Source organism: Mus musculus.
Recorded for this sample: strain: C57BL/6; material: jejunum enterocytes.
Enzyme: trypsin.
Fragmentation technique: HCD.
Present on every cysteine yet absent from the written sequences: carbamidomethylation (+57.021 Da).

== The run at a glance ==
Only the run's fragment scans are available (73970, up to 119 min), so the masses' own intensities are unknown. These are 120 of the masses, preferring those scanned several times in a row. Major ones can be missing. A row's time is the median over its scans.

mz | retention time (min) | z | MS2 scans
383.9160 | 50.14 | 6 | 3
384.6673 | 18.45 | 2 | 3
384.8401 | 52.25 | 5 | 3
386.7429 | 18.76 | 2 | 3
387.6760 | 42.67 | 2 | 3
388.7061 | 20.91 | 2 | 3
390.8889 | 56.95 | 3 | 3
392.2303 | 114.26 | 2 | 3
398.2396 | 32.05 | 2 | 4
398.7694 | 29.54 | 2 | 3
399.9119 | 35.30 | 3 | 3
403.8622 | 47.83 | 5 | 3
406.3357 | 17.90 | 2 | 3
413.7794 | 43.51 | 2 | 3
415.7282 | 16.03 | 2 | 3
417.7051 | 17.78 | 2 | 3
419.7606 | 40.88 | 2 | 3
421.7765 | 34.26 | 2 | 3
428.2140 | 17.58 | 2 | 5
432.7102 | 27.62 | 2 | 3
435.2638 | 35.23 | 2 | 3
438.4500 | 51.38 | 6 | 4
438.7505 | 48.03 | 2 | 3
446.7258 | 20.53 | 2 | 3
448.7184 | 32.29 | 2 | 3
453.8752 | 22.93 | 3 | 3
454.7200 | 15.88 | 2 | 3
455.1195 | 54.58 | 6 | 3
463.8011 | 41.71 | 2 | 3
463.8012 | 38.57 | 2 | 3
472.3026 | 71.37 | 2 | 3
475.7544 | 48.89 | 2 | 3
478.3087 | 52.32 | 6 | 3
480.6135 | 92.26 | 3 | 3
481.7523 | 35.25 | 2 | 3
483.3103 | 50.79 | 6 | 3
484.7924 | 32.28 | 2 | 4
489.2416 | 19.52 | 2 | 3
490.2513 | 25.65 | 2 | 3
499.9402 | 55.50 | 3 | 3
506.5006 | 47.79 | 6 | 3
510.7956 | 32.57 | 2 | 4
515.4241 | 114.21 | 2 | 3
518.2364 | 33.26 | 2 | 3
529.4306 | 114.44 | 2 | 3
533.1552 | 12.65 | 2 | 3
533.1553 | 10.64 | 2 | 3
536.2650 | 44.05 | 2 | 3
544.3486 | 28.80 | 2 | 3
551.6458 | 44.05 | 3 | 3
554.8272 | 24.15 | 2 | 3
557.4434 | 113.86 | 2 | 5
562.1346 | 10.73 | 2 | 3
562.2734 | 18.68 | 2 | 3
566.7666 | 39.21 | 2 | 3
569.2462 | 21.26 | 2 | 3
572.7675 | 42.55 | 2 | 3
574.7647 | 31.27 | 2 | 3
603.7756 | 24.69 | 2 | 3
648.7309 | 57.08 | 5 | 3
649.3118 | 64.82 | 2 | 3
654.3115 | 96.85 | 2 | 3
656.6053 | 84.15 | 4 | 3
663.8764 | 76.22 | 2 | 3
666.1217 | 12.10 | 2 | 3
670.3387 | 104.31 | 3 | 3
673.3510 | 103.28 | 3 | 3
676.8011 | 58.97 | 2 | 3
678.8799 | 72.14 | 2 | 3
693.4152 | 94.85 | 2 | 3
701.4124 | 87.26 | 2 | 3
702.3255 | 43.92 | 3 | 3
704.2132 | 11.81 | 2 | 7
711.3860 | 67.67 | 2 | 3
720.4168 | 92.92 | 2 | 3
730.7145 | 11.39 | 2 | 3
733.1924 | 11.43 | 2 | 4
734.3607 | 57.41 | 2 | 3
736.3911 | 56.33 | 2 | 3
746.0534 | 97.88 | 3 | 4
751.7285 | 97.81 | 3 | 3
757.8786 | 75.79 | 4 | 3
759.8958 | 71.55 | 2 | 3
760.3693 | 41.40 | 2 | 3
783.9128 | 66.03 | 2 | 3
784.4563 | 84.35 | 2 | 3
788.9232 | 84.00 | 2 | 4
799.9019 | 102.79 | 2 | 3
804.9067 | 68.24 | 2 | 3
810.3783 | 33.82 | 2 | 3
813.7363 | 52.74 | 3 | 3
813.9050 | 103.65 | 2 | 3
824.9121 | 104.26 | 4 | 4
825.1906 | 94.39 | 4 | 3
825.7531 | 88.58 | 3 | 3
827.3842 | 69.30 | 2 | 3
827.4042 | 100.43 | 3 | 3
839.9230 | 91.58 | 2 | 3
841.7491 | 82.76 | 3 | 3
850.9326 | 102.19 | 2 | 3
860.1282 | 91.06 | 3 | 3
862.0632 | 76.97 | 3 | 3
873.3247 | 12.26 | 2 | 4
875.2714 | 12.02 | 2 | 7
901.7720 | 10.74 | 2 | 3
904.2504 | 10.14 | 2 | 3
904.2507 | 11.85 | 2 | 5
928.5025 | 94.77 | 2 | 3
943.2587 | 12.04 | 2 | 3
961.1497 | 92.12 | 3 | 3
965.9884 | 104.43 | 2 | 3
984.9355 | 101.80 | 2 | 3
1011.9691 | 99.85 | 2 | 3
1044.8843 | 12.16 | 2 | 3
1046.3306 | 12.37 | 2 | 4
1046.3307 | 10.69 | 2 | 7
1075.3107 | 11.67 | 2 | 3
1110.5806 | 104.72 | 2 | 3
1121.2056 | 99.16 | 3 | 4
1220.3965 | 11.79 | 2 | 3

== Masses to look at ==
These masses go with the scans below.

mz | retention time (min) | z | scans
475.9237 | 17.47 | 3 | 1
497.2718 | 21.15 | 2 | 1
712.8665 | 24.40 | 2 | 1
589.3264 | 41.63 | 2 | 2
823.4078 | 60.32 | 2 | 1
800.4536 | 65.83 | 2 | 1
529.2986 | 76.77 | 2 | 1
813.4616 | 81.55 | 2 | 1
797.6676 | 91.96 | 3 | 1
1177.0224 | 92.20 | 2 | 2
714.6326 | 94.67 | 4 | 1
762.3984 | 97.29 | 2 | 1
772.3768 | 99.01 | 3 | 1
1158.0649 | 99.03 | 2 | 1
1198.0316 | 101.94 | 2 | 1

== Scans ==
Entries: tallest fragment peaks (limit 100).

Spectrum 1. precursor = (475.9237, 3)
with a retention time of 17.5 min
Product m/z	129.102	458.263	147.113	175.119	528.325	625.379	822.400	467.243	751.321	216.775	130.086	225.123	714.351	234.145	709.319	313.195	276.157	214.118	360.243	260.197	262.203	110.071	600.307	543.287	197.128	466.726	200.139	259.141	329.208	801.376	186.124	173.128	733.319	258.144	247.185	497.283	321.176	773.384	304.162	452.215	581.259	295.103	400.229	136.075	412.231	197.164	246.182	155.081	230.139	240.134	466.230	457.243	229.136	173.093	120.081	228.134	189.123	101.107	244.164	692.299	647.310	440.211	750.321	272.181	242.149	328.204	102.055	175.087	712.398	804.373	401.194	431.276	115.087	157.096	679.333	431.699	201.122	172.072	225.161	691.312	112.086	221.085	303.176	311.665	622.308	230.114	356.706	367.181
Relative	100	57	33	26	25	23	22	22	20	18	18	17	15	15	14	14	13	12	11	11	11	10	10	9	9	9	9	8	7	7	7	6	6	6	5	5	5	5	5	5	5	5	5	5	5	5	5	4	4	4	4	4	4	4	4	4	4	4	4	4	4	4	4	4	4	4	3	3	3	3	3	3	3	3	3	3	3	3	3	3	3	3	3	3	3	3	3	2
Candidates, best first:
#1 RGTLDGNSPPQRK: 0.99
Ions assigned: y1-H2O (129.10), y1 (147.11), y4 (528.33), y5 (625.38), y1-NH3 (130.09), b7 (714.35), y5(2+) (313.20), b6 (600.31), b5 (543.29), b8 (801.38), a8 (773.38), imm. K (101.11), y6 (712.40), b8(2+) (401.19), y3 (431.28), imm. R-NH3 (112.09), y6(2+) (356.71)
Probable second peptide in the scan: KLQEMSSK/2 at m/z 475.75, with y2 (234.15), y3 (321.18), y4 (452.22), y5 (581.26), y6 (709.32), y7 (822.40)

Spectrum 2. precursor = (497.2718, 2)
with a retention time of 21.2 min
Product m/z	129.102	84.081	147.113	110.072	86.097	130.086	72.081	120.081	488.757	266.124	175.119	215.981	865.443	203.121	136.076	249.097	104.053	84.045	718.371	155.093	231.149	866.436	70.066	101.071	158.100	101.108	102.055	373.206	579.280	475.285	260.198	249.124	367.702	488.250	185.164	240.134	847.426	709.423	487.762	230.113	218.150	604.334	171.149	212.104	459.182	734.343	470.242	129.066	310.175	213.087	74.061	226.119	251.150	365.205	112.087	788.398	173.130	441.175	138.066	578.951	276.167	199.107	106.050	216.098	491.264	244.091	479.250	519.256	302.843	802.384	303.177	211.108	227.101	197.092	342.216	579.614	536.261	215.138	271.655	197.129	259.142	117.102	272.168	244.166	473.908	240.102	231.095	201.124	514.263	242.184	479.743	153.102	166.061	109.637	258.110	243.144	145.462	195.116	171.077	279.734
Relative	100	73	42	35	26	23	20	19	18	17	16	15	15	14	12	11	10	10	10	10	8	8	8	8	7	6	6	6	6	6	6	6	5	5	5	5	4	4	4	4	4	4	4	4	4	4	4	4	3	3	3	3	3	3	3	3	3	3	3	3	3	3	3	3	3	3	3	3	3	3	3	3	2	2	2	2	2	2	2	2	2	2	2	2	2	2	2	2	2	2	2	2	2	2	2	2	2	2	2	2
Candidates, best first:
#1 KFNESQIK: 0.99
Ions assigned: y1-H2O (129.10), imm. K-NH3 (84.08), y1 (147.11), imm. L/I (86.10), y1-NH3 (130.09), imm. F (120.08), p-NH3(2+) (488.76), y7 (865.44), imm. E-H2O (84.05), y6 (718.37), imm. Q (101.07), a1 (101.11), imm. E (102.06), y4 (475.29), y2 (260.20), b7 (847.43), y5 (604.33), NESQ internal (459.18), b6 (734.34), b2 (276.17), a4 (491.26), b4 (519.26), b2-NH3 (259.14), y2-H2O (242.18)

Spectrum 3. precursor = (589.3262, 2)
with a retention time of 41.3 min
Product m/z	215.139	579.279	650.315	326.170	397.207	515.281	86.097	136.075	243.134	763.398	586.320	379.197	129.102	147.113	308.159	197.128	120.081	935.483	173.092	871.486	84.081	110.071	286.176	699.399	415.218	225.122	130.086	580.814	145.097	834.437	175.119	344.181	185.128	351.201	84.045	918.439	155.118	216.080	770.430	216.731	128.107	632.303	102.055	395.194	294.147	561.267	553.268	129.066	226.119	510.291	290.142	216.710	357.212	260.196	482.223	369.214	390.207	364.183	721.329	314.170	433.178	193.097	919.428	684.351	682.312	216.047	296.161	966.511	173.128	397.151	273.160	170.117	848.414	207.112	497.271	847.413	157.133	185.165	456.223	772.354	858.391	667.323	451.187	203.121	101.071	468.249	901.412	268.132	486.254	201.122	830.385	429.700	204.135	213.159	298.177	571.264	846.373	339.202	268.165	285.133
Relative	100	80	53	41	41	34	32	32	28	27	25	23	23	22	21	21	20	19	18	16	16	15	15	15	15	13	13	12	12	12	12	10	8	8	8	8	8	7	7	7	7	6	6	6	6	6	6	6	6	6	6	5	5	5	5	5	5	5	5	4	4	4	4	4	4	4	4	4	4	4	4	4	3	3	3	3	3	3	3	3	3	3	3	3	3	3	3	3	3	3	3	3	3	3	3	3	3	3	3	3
Candidates, best first:
#1 [+26.0157]-KGTEELYAIK: 0.30
#2 other: 0.70
Ions assigned: imm. L/I (86.10), imm. Y (136.08), y1-H2O (129.10), y1 (147.11), imm. K-NH3 (84.08), y1-NH3 (130.09), p-NH3(2+) (580.81), imm. E-H2O (84.05), b8 (918.44), b1 (155.12), imm. E (102.06), b5-H2O (553.27), y2 (260.20), b6 (684.35), b3-NH3 (296.16), y8 (966.51), b7 iso1 (848.41), b7 (847.41), b6-NH3 (667.32), b8-NH3 (901.41), b7-NH3 (830.39), b5 (571.26)

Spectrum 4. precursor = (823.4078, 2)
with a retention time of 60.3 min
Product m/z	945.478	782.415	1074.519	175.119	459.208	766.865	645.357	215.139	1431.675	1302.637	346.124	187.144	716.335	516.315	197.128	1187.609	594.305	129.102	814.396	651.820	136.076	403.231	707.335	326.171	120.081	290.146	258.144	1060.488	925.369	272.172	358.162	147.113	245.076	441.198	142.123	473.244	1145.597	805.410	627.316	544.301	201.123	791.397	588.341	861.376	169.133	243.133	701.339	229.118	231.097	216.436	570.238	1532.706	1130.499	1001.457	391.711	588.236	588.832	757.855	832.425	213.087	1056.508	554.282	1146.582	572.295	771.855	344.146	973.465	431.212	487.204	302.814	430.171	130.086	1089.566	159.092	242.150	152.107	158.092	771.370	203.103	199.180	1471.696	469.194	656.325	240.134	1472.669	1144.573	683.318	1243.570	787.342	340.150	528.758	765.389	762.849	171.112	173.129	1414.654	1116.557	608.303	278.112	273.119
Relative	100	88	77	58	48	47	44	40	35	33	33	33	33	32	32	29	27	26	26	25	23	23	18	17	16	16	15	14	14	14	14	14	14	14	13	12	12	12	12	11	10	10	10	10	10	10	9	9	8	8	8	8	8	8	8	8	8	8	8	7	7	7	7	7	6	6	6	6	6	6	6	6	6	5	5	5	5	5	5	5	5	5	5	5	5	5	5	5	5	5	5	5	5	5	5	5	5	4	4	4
Candidates, best first:
#1 LTEDLEYHELLDR: 0.99
Ions assigned: y7 (945.48), y6 (782.42), y8 (1074.52), y1 (175.12), b4 (459.21), y12(2+) (766.87), y5 (645.36), b2 (215.14), y11 (1431.68), y10 (1302.64), TED internal (346.12), a2 (187.14), y11(2+) (716.34), y4 (516.32), b2-H2O (197.13), y9 (1187.61), y9(2+) (594.31), p-H2O(2+) (814.40), y10(2+) (651.82), imm. Y (136.08), y3 (403.23), y11-H2O(2+) (707.34), b3-H2O (326.17), y2 (290.15), EDL internal (358.16), ED internal (245.08), b4-H2O (441.20), y7(2+) (473.24), a5 (544.30), DL-CO internal (201.12), LE internal (243.13), b6 (701.34), DL internal (229.12), TE internal (231.10), b9 (1130.50), b8 (1001.46), y6(2+) (391.71), y12-H2O(2+) (757.86), TE-H2O internal (213.09), y8-H2O (1056.51), b5-H2O (554.28), b5 (572.30), a8 (973.47), a4 (431.21), EDLE internal (487.20), EYH internal (430.17), y1-NH3 (158.09), TE-CO internal (203.10), b12 (1471.70), b6-H2O (683.32), EDL-H2O internal (340.15), y8-H2O(2+) (528.76), y6-NH3 (765.39), y11-NH3 (1414.65), y2-NH3 (273.12)

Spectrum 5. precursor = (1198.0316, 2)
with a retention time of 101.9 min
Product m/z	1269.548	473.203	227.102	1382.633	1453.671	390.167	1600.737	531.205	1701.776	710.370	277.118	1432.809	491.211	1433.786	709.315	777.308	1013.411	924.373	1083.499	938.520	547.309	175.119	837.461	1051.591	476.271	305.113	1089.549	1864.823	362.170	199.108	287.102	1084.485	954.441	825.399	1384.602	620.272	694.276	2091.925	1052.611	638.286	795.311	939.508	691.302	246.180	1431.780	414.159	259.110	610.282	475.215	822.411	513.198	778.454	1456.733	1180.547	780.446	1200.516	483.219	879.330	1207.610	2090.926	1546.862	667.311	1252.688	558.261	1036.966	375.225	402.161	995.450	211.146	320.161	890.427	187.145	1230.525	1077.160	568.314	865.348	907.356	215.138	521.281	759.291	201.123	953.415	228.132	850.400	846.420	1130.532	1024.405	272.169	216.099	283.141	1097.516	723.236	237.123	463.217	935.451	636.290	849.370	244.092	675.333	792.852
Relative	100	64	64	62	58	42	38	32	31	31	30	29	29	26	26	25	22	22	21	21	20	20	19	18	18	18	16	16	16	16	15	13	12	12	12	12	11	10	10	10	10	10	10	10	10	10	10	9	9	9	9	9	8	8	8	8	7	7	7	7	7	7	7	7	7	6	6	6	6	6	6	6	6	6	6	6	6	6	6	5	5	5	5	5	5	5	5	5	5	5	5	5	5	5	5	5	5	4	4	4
Candidates, best first:
#1 [+42.0106]-DFPEYTFAIADEEDYATEVK: 0.70
#2 other: 0.30
Ions assigned: y11 (1269.55), PE internal (227.10), y12 (1382.63), y13 (1453.67), PEY internal (390.17), y14 (1600.74), b4 (531.21), y15 (1701.78), y6 (710.37), a2 (277.12), PEYT internal (491.21), PEYTFA internal (709.32), b6-H2O (777.31), b8 (1013.41), b7-H2O (924.37), y9 (1083.50), y5 (547.31), y4 (476.27), b2 (305.11), y16 (1864.82), PE-CO internal (199.11), b2-H2O (287.10), y8 (954.44), y7 (825.40), b5 (694.28), y18 iso1 (2091.93), b6 (795.31), y2 (246.18), b4-H2O (513.20), y18 (2090.93), y18-H2O(2+) (1036.97), y3 (375.23), b3 (402.16), TFA internal (320.16)

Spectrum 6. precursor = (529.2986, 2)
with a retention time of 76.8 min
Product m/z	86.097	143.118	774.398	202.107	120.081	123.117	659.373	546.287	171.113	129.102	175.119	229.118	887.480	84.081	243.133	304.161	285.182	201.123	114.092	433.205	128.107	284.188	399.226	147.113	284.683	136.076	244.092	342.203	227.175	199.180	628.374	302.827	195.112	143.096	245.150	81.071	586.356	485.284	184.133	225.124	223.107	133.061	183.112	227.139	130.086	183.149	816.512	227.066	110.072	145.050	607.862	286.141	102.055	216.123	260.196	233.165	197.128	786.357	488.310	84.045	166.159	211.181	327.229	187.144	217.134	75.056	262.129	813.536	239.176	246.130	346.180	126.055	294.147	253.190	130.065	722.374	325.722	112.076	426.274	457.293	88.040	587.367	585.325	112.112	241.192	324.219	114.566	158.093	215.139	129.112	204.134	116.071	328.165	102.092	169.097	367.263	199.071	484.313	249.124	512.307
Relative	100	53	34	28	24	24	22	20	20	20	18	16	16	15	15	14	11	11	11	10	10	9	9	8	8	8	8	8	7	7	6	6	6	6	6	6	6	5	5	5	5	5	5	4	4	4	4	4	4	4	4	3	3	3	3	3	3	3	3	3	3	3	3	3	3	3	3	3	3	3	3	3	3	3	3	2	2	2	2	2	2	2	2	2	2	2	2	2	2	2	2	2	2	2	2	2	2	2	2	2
Candidates, best first:
#1 GIIDLIEER: 0.99
Ions assigned: imm. L/I (86.10), a2 (143.12), y6 (774.40), y5 (659.37), y4 (546.29), b2 (171.11), y1 (175.12), ID internal (229.12), y7 (887.48), IE internal (243.13), y2 (304.16), ID-CO internal (201.12), y3 (433.21), b4 (399.23), IID internal (342.20), II internal (227.18), II-CO internal (199.18), IE-H2O internal (225.12), imm. E (102.06), imm. E-H2O (84.05), imm. D (88.04), y1-NH3 (158.09), IE-CO internal (215.14), imm. R (129.11), a5 (484.31), b5 (512.31)

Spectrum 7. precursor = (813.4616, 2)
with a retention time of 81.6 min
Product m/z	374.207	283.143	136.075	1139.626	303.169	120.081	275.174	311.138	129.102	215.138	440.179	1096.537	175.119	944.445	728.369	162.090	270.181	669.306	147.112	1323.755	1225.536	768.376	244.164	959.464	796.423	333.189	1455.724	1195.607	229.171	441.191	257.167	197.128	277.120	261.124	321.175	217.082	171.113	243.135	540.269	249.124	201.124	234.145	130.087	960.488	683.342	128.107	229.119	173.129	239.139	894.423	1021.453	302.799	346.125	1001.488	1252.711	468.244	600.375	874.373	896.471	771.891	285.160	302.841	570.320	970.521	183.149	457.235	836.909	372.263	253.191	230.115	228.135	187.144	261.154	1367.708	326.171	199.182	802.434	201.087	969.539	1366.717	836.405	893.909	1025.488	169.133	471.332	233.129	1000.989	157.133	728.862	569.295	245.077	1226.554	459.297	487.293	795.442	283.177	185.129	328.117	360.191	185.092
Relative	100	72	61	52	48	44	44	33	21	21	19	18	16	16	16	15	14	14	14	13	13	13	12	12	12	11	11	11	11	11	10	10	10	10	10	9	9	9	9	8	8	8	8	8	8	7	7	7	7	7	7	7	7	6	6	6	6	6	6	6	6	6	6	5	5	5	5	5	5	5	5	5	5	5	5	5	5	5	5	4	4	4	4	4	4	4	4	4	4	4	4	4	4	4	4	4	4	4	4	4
Candidates, best first:
#1 [+26.0157]-IYALPDDLVEVKPK: 0.80
#2 other: 0.20
Ions assigned: b3 (374.21), imm. Y (136.08), y10 (1139.63), b2 (303.17), a2 (275.17), y1-H2O (129.10), PDDLVE internal (669.31), y1 (147.11), y12 (1323.76), y2 (244.16), PDDLV internal (540.27), y1-NH3 (130.09), y11 (1252.71), y5 (600.38), b2-H2O (285.16), y10(2+) (570.32), y3 (372.26), LPD internal (326.17), y4 (471.33), a4 (459.30), b4 (487.29)

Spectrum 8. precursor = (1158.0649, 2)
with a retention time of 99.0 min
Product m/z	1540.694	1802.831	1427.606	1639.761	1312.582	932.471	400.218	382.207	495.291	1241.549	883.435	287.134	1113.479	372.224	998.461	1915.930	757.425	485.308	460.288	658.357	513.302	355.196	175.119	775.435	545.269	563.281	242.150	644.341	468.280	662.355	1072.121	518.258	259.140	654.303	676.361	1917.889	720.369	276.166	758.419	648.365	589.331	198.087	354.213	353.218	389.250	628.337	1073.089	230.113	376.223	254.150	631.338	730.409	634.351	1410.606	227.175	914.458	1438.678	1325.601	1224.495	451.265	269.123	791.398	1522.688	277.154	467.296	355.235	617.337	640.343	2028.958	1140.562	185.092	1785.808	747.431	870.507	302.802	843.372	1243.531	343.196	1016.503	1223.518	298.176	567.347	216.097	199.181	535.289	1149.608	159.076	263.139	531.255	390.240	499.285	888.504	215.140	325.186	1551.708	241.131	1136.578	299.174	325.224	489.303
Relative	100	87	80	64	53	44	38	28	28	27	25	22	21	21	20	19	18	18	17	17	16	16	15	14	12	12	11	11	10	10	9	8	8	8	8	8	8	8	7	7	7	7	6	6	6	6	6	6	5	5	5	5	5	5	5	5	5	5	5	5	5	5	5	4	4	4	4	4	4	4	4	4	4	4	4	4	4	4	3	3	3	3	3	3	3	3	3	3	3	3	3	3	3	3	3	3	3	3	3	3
Candidates, best first:
#1 GTGALIYVIDAQDDYMEALTR: 0.99
Ions assigned: y13 (1540.69), y15 (1802.83), y12 (1427.61), y14 (1639.76), y11 (1312.58), b5 (400.22), b5-H2O (382.21), b6-H2O (495.29), y10 (1241.55), y7 (883.44), b4 (287.13), y9 (1113.48), y3-NH3 (372.22), y8 (998.46), b8-H2O (757.43), a6 (485.31), y4 (460.29), b7-H2O (658.36), b6 (513.30), y1 (175.12), b8 (775.44), GAL internal (242.15), y2-NH3 (259.14), b7 (676.36), y6 (720.37), y2 (276.17), y5 (589.33), b3-H2O (198.09), y3 (389.25), TGA internal (230.11), IYV internal (376.22), LI internal (227.18), b4-H2O (269.12), y13-H2O (1522.69), IY internal (277.15), GALI internal (355.24), y15-NH3 (1785.81), b9-H2O (870.51), TGAL internal (343.20), b3 (216.10), LI-CO internal (199.18), b2 (159.08), YV internal (263.14), LIY internal (390.24), LT internal (215.14), LIYV internal (489.30)

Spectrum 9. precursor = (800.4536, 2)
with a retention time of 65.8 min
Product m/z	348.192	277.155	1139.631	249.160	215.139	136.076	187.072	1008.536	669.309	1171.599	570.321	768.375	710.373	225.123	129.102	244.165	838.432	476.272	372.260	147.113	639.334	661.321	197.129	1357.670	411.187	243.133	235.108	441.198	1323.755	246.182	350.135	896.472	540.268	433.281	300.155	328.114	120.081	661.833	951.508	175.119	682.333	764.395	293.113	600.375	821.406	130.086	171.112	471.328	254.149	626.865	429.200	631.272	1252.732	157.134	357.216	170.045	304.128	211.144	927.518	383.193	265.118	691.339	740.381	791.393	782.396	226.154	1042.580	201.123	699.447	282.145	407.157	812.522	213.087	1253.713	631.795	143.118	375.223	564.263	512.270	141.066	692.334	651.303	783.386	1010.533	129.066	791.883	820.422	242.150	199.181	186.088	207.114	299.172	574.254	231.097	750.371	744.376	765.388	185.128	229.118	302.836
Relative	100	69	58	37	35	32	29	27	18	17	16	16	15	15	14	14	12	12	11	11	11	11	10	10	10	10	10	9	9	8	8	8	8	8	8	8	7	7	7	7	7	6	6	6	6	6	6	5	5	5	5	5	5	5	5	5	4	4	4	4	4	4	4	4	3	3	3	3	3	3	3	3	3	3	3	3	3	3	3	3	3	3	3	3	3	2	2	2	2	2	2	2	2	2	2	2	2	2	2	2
Candidates, best first:
#1 IYALPDDLVEVKPK: 0.99
Ions assigned: b3 (348.19), b2 (277.16), y10 (1139.63), a2 (249.16), imm. Y (136.08), PDDLVE internal (669.31), y10(2+) (570.32), y1-H2O (129.10), y2 (244.17), y3 (372.26), y1 (147.11), YA internal (235.11), LPDD internal (441.20), y12 (1323.76), PDDLV internal (540.27), PDD internal (328.11), y5 (600.38), y1-NH3 (130.09), y4 (471.33), y11(2+) (626.87), AL-CO internal (157.13), EVK internal (357.22), LP internal (211.14), y2-H2O (226.15), y9 (1042.58), DL-CO internal (201.12), y6 (699.45), y7 (812.52), PD internal (213.09), YA-CO internal (207.11), AL internal (185.13), DL internal (229.12)

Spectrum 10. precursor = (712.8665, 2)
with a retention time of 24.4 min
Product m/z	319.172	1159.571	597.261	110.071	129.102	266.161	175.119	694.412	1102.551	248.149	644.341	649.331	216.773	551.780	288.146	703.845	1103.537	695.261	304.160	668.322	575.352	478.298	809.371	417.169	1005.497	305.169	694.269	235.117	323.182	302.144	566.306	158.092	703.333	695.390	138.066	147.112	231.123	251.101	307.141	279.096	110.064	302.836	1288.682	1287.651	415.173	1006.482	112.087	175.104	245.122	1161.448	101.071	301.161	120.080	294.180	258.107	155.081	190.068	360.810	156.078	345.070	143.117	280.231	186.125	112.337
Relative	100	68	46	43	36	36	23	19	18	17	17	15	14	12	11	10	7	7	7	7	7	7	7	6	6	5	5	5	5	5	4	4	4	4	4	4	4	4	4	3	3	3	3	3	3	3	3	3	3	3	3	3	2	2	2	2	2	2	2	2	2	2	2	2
Candidates, best first:
#1 HKGPPVFTQEER: 0.99
Ions assigned: y10 (1159.57), imm. H (110.07), b2 (266.16), y1 (175.12), y9 (1102.55), b2-H2O (248.15), y11(2+) (644.34), y9(2+) (551.78), y2 (304.16), y6 (809.37), y8 (1005.50), b3-H2O (305.17), b3 (323.18), y1-NH3 (158.09), imm. R-NH3 (112.09), imm. Q (101.07), imm. F (120.08), PPV internal (294.18), QE internal (258.11), GP internal (155.08), KG internal (186.13)

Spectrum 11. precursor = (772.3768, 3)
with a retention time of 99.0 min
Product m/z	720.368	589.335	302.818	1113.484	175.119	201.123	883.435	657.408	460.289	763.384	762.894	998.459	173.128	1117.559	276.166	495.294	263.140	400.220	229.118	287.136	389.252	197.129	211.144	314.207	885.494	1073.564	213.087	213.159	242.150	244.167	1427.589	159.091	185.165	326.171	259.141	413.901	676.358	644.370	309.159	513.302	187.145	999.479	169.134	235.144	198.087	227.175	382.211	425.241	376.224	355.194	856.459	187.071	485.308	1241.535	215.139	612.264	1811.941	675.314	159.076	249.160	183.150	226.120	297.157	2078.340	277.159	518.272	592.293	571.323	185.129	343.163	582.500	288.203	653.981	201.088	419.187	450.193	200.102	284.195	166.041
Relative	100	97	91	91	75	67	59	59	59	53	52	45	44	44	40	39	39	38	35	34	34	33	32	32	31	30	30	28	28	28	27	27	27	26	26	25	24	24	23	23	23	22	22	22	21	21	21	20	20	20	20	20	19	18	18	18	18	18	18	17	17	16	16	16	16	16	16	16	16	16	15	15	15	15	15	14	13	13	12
Same neutral mass as scan 8, in a different charge state and at about the same time. Shared peaks include that scan's y4, y5, y6, y7, y8, y9, y10 and y12.
Candidates, best first:
#1 GTGALIYVIDAQDDYMEALTR: 0.99
Ions assigned: y6 (720.37), y5 (589.34), y9 (1113.48), y1 (175.12), y7 (883.44), y4 (460.29), y8 (998.46), y2 (276.17), b6-H2O (495.29), b5 (400.22), b4 (287.14), y3 (389.25), GAL internal (242.15), y12 (1427.59), y2-NH3 (259.14), b7 (676.36), b6 (513.30), b3-H2O (198.09), b5-H2O (382.21), IYV internal (376.22), a6 (485.31), y10 (1241.54), y10-H2O(2+) (612.26), b2 (159.08), y5-H2O (571.32)

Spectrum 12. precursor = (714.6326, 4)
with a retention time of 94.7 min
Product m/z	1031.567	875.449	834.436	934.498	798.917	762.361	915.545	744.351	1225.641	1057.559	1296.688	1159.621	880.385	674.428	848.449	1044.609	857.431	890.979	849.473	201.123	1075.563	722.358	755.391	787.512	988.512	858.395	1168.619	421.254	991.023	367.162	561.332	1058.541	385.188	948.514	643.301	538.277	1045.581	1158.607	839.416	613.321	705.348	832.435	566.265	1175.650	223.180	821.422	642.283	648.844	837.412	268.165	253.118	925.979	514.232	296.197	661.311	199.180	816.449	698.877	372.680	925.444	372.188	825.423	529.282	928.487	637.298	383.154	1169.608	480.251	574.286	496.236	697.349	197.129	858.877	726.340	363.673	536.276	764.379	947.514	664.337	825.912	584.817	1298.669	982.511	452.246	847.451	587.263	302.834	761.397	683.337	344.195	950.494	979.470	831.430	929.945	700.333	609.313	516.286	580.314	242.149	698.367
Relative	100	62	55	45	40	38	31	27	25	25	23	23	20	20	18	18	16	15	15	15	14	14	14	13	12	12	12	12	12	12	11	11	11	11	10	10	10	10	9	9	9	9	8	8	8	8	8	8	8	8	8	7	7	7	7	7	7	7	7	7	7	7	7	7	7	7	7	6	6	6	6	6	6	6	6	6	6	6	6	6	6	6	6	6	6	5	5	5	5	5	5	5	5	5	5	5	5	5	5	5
Candidates, best first:
#1 KQDTTSTIISIASNVAGHPLVWDFVR: 0.99
Ions assigned: y8 (1031.57), b8 (875.45), y15(2+) (834.44), y7 (934.50), y14(2+) (798.92), b7 (762.36), b7-H2O (744.35), y10 (1225.64), b10-H2O (1057.56), y11 (1296.69), b8-H2O (857.43), y16(2+) (890.98), IS internal (201.12), b10 (1075.56), y5 (722.36), y13(2+) (755.39), b9 (988.51), y9 (1168.62), y3 (421.25), y18(2+) (991.02), b10-NH3 (1058.54), b6-H2O (643.30), b10(2+) (538.28), y10(2+) (613.32), y5-NH3 (705.35), y6 (821.42), y11(2+) (648.84), y17-NH3(2+) (925.98), b6 (661.31), b7-H2O(2+) (372.68), b3 (372.19), y15-H2O(2+) (825.42), b10-H2O(2+) (529.28), b5 (574.29), y4 (536.28), y15-NH3(2+) (825.91), y9(2+) (584.82), y18-NH3(2+) (982.51), a8 (847.45), a3 (344.20), y8(2+) (516.29), y12(2+) (698.37)

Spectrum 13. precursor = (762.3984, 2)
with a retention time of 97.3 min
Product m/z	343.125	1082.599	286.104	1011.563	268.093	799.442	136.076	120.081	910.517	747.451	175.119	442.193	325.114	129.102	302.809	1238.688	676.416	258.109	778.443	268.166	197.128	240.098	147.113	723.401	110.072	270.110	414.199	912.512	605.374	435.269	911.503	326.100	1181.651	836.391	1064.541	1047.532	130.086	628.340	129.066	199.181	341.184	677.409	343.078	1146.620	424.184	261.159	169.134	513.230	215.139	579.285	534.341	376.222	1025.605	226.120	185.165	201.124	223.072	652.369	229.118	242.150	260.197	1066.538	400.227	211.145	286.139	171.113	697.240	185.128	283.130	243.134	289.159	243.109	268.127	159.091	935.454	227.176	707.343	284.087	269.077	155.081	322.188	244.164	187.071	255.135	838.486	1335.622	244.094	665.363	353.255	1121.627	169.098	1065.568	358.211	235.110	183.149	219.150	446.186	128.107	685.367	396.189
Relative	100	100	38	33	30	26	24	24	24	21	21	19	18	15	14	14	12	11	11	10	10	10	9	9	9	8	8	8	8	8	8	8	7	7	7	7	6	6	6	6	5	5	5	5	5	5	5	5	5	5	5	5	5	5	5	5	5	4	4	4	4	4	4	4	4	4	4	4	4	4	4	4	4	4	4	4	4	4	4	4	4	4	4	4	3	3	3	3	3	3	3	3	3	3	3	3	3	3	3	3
Candidates, best first:
#1 [+42.0106]-NEGVATYAAAVLFR: 0.65
#2 other: 0.35
Ions assigned: b3 (343.13), y10 (1082.60), b2 (286.10), y9 (1011.56), b2-H2O (268.09), imm. Y (136.08), imm. F (120.08), y8 (910.52), y7 (747.45), y1 (175.12), b4 (442.19), b3-H2O (325.11), y12 (1238.69), y6 (676.42), a2 (258.11), a4 (414.20), y5 (605.37), y3 (435.27), b3-NH3 (326.10), a1 (129.07), b4-H2O (424.18), LF internal (261.16), b5 (513.23), y4 (534.34), AAV internal (242.15), EGV internal (286.14), VA internal (171.11), EGV-H2O internal (268.13), b2-NH3 (269.08), y2 (322.19), EG internal (187.07), y10-NH3 (1065.57), YA internal (235.11)

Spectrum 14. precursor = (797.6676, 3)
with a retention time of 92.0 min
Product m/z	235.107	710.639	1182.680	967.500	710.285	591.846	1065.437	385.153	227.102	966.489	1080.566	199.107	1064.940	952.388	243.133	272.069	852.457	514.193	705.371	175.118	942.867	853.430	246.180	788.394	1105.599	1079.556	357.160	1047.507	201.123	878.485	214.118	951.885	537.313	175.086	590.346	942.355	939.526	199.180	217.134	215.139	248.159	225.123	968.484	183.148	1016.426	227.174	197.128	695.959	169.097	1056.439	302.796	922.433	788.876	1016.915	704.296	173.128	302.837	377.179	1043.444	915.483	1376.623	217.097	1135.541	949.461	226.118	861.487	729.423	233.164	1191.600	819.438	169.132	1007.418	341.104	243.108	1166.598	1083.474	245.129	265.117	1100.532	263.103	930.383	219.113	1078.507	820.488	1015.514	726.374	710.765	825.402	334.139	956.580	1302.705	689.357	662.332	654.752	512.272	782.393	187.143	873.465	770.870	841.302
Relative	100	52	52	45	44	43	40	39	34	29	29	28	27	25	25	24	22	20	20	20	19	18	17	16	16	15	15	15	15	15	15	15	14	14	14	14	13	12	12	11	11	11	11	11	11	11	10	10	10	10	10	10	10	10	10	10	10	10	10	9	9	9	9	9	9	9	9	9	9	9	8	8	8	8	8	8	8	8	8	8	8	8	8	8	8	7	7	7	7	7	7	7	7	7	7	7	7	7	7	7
Candidates, best first:
#1 DFPEYTFAIADEEDYATEVK and a calcium ion in place of two protons (+37.947 Da), position not fixed by the fragments: 0.25
#2 other: 0.75
Ions assigned: a2 (235.11), y18(2+) iso1 (1065.44), y18(2+) (1064.94), y16(2+) iso1 (952.39), y2 (246.18), y16(2+) (951.89), y17(2+) (1016.43), y18-NH3(2+) (1056.44), y17-H2O(2+) (1007.42), y9 (1083.47), b2 (263.10), y7 (825.40)

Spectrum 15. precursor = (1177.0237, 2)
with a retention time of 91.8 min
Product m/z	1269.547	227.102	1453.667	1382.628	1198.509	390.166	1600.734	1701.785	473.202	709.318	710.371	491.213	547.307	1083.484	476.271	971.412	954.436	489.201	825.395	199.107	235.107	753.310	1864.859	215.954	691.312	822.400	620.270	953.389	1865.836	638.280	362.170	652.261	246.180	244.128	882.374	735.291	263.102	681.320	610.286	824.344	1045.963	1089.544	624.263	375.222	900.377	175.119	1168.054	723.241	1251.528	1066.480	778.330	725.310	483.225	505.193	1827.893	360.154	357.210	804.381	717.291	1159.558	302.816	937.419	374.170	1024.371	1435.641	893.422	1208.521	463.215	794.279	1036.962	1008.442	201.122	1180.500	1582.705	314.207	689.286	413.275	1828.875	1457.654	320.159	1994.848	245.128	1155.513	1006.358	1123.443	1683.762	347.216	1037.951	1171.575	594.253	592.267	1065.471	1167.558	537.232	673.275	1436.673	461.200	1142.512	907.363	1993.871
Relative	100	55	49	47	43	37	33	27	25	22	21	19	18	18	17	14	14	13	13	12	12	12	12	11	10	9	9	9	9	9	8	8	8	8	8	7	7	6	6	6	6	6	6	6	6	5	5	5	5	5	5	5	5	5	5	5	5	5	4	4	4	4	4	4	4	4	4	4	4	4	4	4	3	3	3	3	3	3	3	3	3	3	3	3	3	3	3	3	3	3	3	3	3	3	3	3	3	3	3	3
Candidates, best first:
#1 DFPEYTFAIADEEDYATEVK: 0.99
Ions assigned: y11 (1269.55), PE internal (227.10), y13 (1453.67), y12 (1382.63), y10 (1198.51), PEY internal (390.17), y14 (1600.73), y15 (1701.79), PEYTFA internal (709.32), y6 (710.37), PEYT internal (491.21), y5 (547.31), y9 (1083.48), y4 (476.27), b8 (971.41), y8 (954.44), b4 (489.20), y7 (825.40), PE-CO internal (199.11), a2 (235.11), b6 (753.31), y16 (1864.86), PEYTF internal (638.28), b5 (652.26), y2 (246.18), b7-H2O (882.37), b6-H2O (735.29), b2 (263.10), y18(2+) (1045.96), a5 (624.26), y3 (375.22), b7 (900.38), y11-H2O (1251.53), b9-H2O (1066.48), a6 (725.31), YTFA internal (483.23), b3 (360.15), y3-H2O (357.21), y8-NH3 (937.42), FPE internal (374.17), y13-H2O (1435.64), y18-H2O(2+) (1036.96), y10-H2O (1180.50), TFA internal (320.16), FP internal (245.13), y15-H2O (1683.76), y9-H2O (1065.47), FPEY internal (537.23), a4 (461.20), y17 (1993.87)

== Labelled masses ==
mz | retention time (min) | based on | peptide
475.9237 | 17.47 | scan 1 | RGTLDGNSPPQRK
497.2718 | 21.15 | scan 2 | KFNESQIK
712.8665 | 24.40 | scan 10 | HKGPPVFTQEER
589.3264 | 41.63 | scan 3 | [+26.0157]-KGTEELYAIK (only a guess)
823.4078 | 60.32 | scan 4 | LTEDLEYHELLDR
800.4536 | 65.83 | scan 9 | IYALPDDLVEVKPK
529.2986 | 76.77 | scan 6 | GIIDLIEER
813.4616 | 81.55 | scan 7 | [+26.0157]-IYALPDDLVEVKPK (uncertain)
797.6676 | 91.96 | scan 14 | DFPEYTFAIADEEDYATEVK plus a calcium ion in place of two protons (+37.947 Da), site not determined (only a guess)
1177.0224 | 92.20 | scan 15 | DFPEYTFAIADEEDYATEVK
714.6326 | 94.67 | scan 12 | KQDTTSTIISIASNVAGHPLVWDFVR
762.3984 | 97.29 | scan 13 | [+42.0106]-NEGVATYAAAVLFR (uncertain)
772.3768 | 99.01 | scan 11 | GTGALIYVIDAQDDYMEALTR
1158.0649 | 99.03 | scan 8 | GTGALIYVIDAQDDYMEALTR
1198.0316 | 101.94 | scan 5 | [+42.0106]-DFPEYTFAIADEEDYATEVK (uncertain)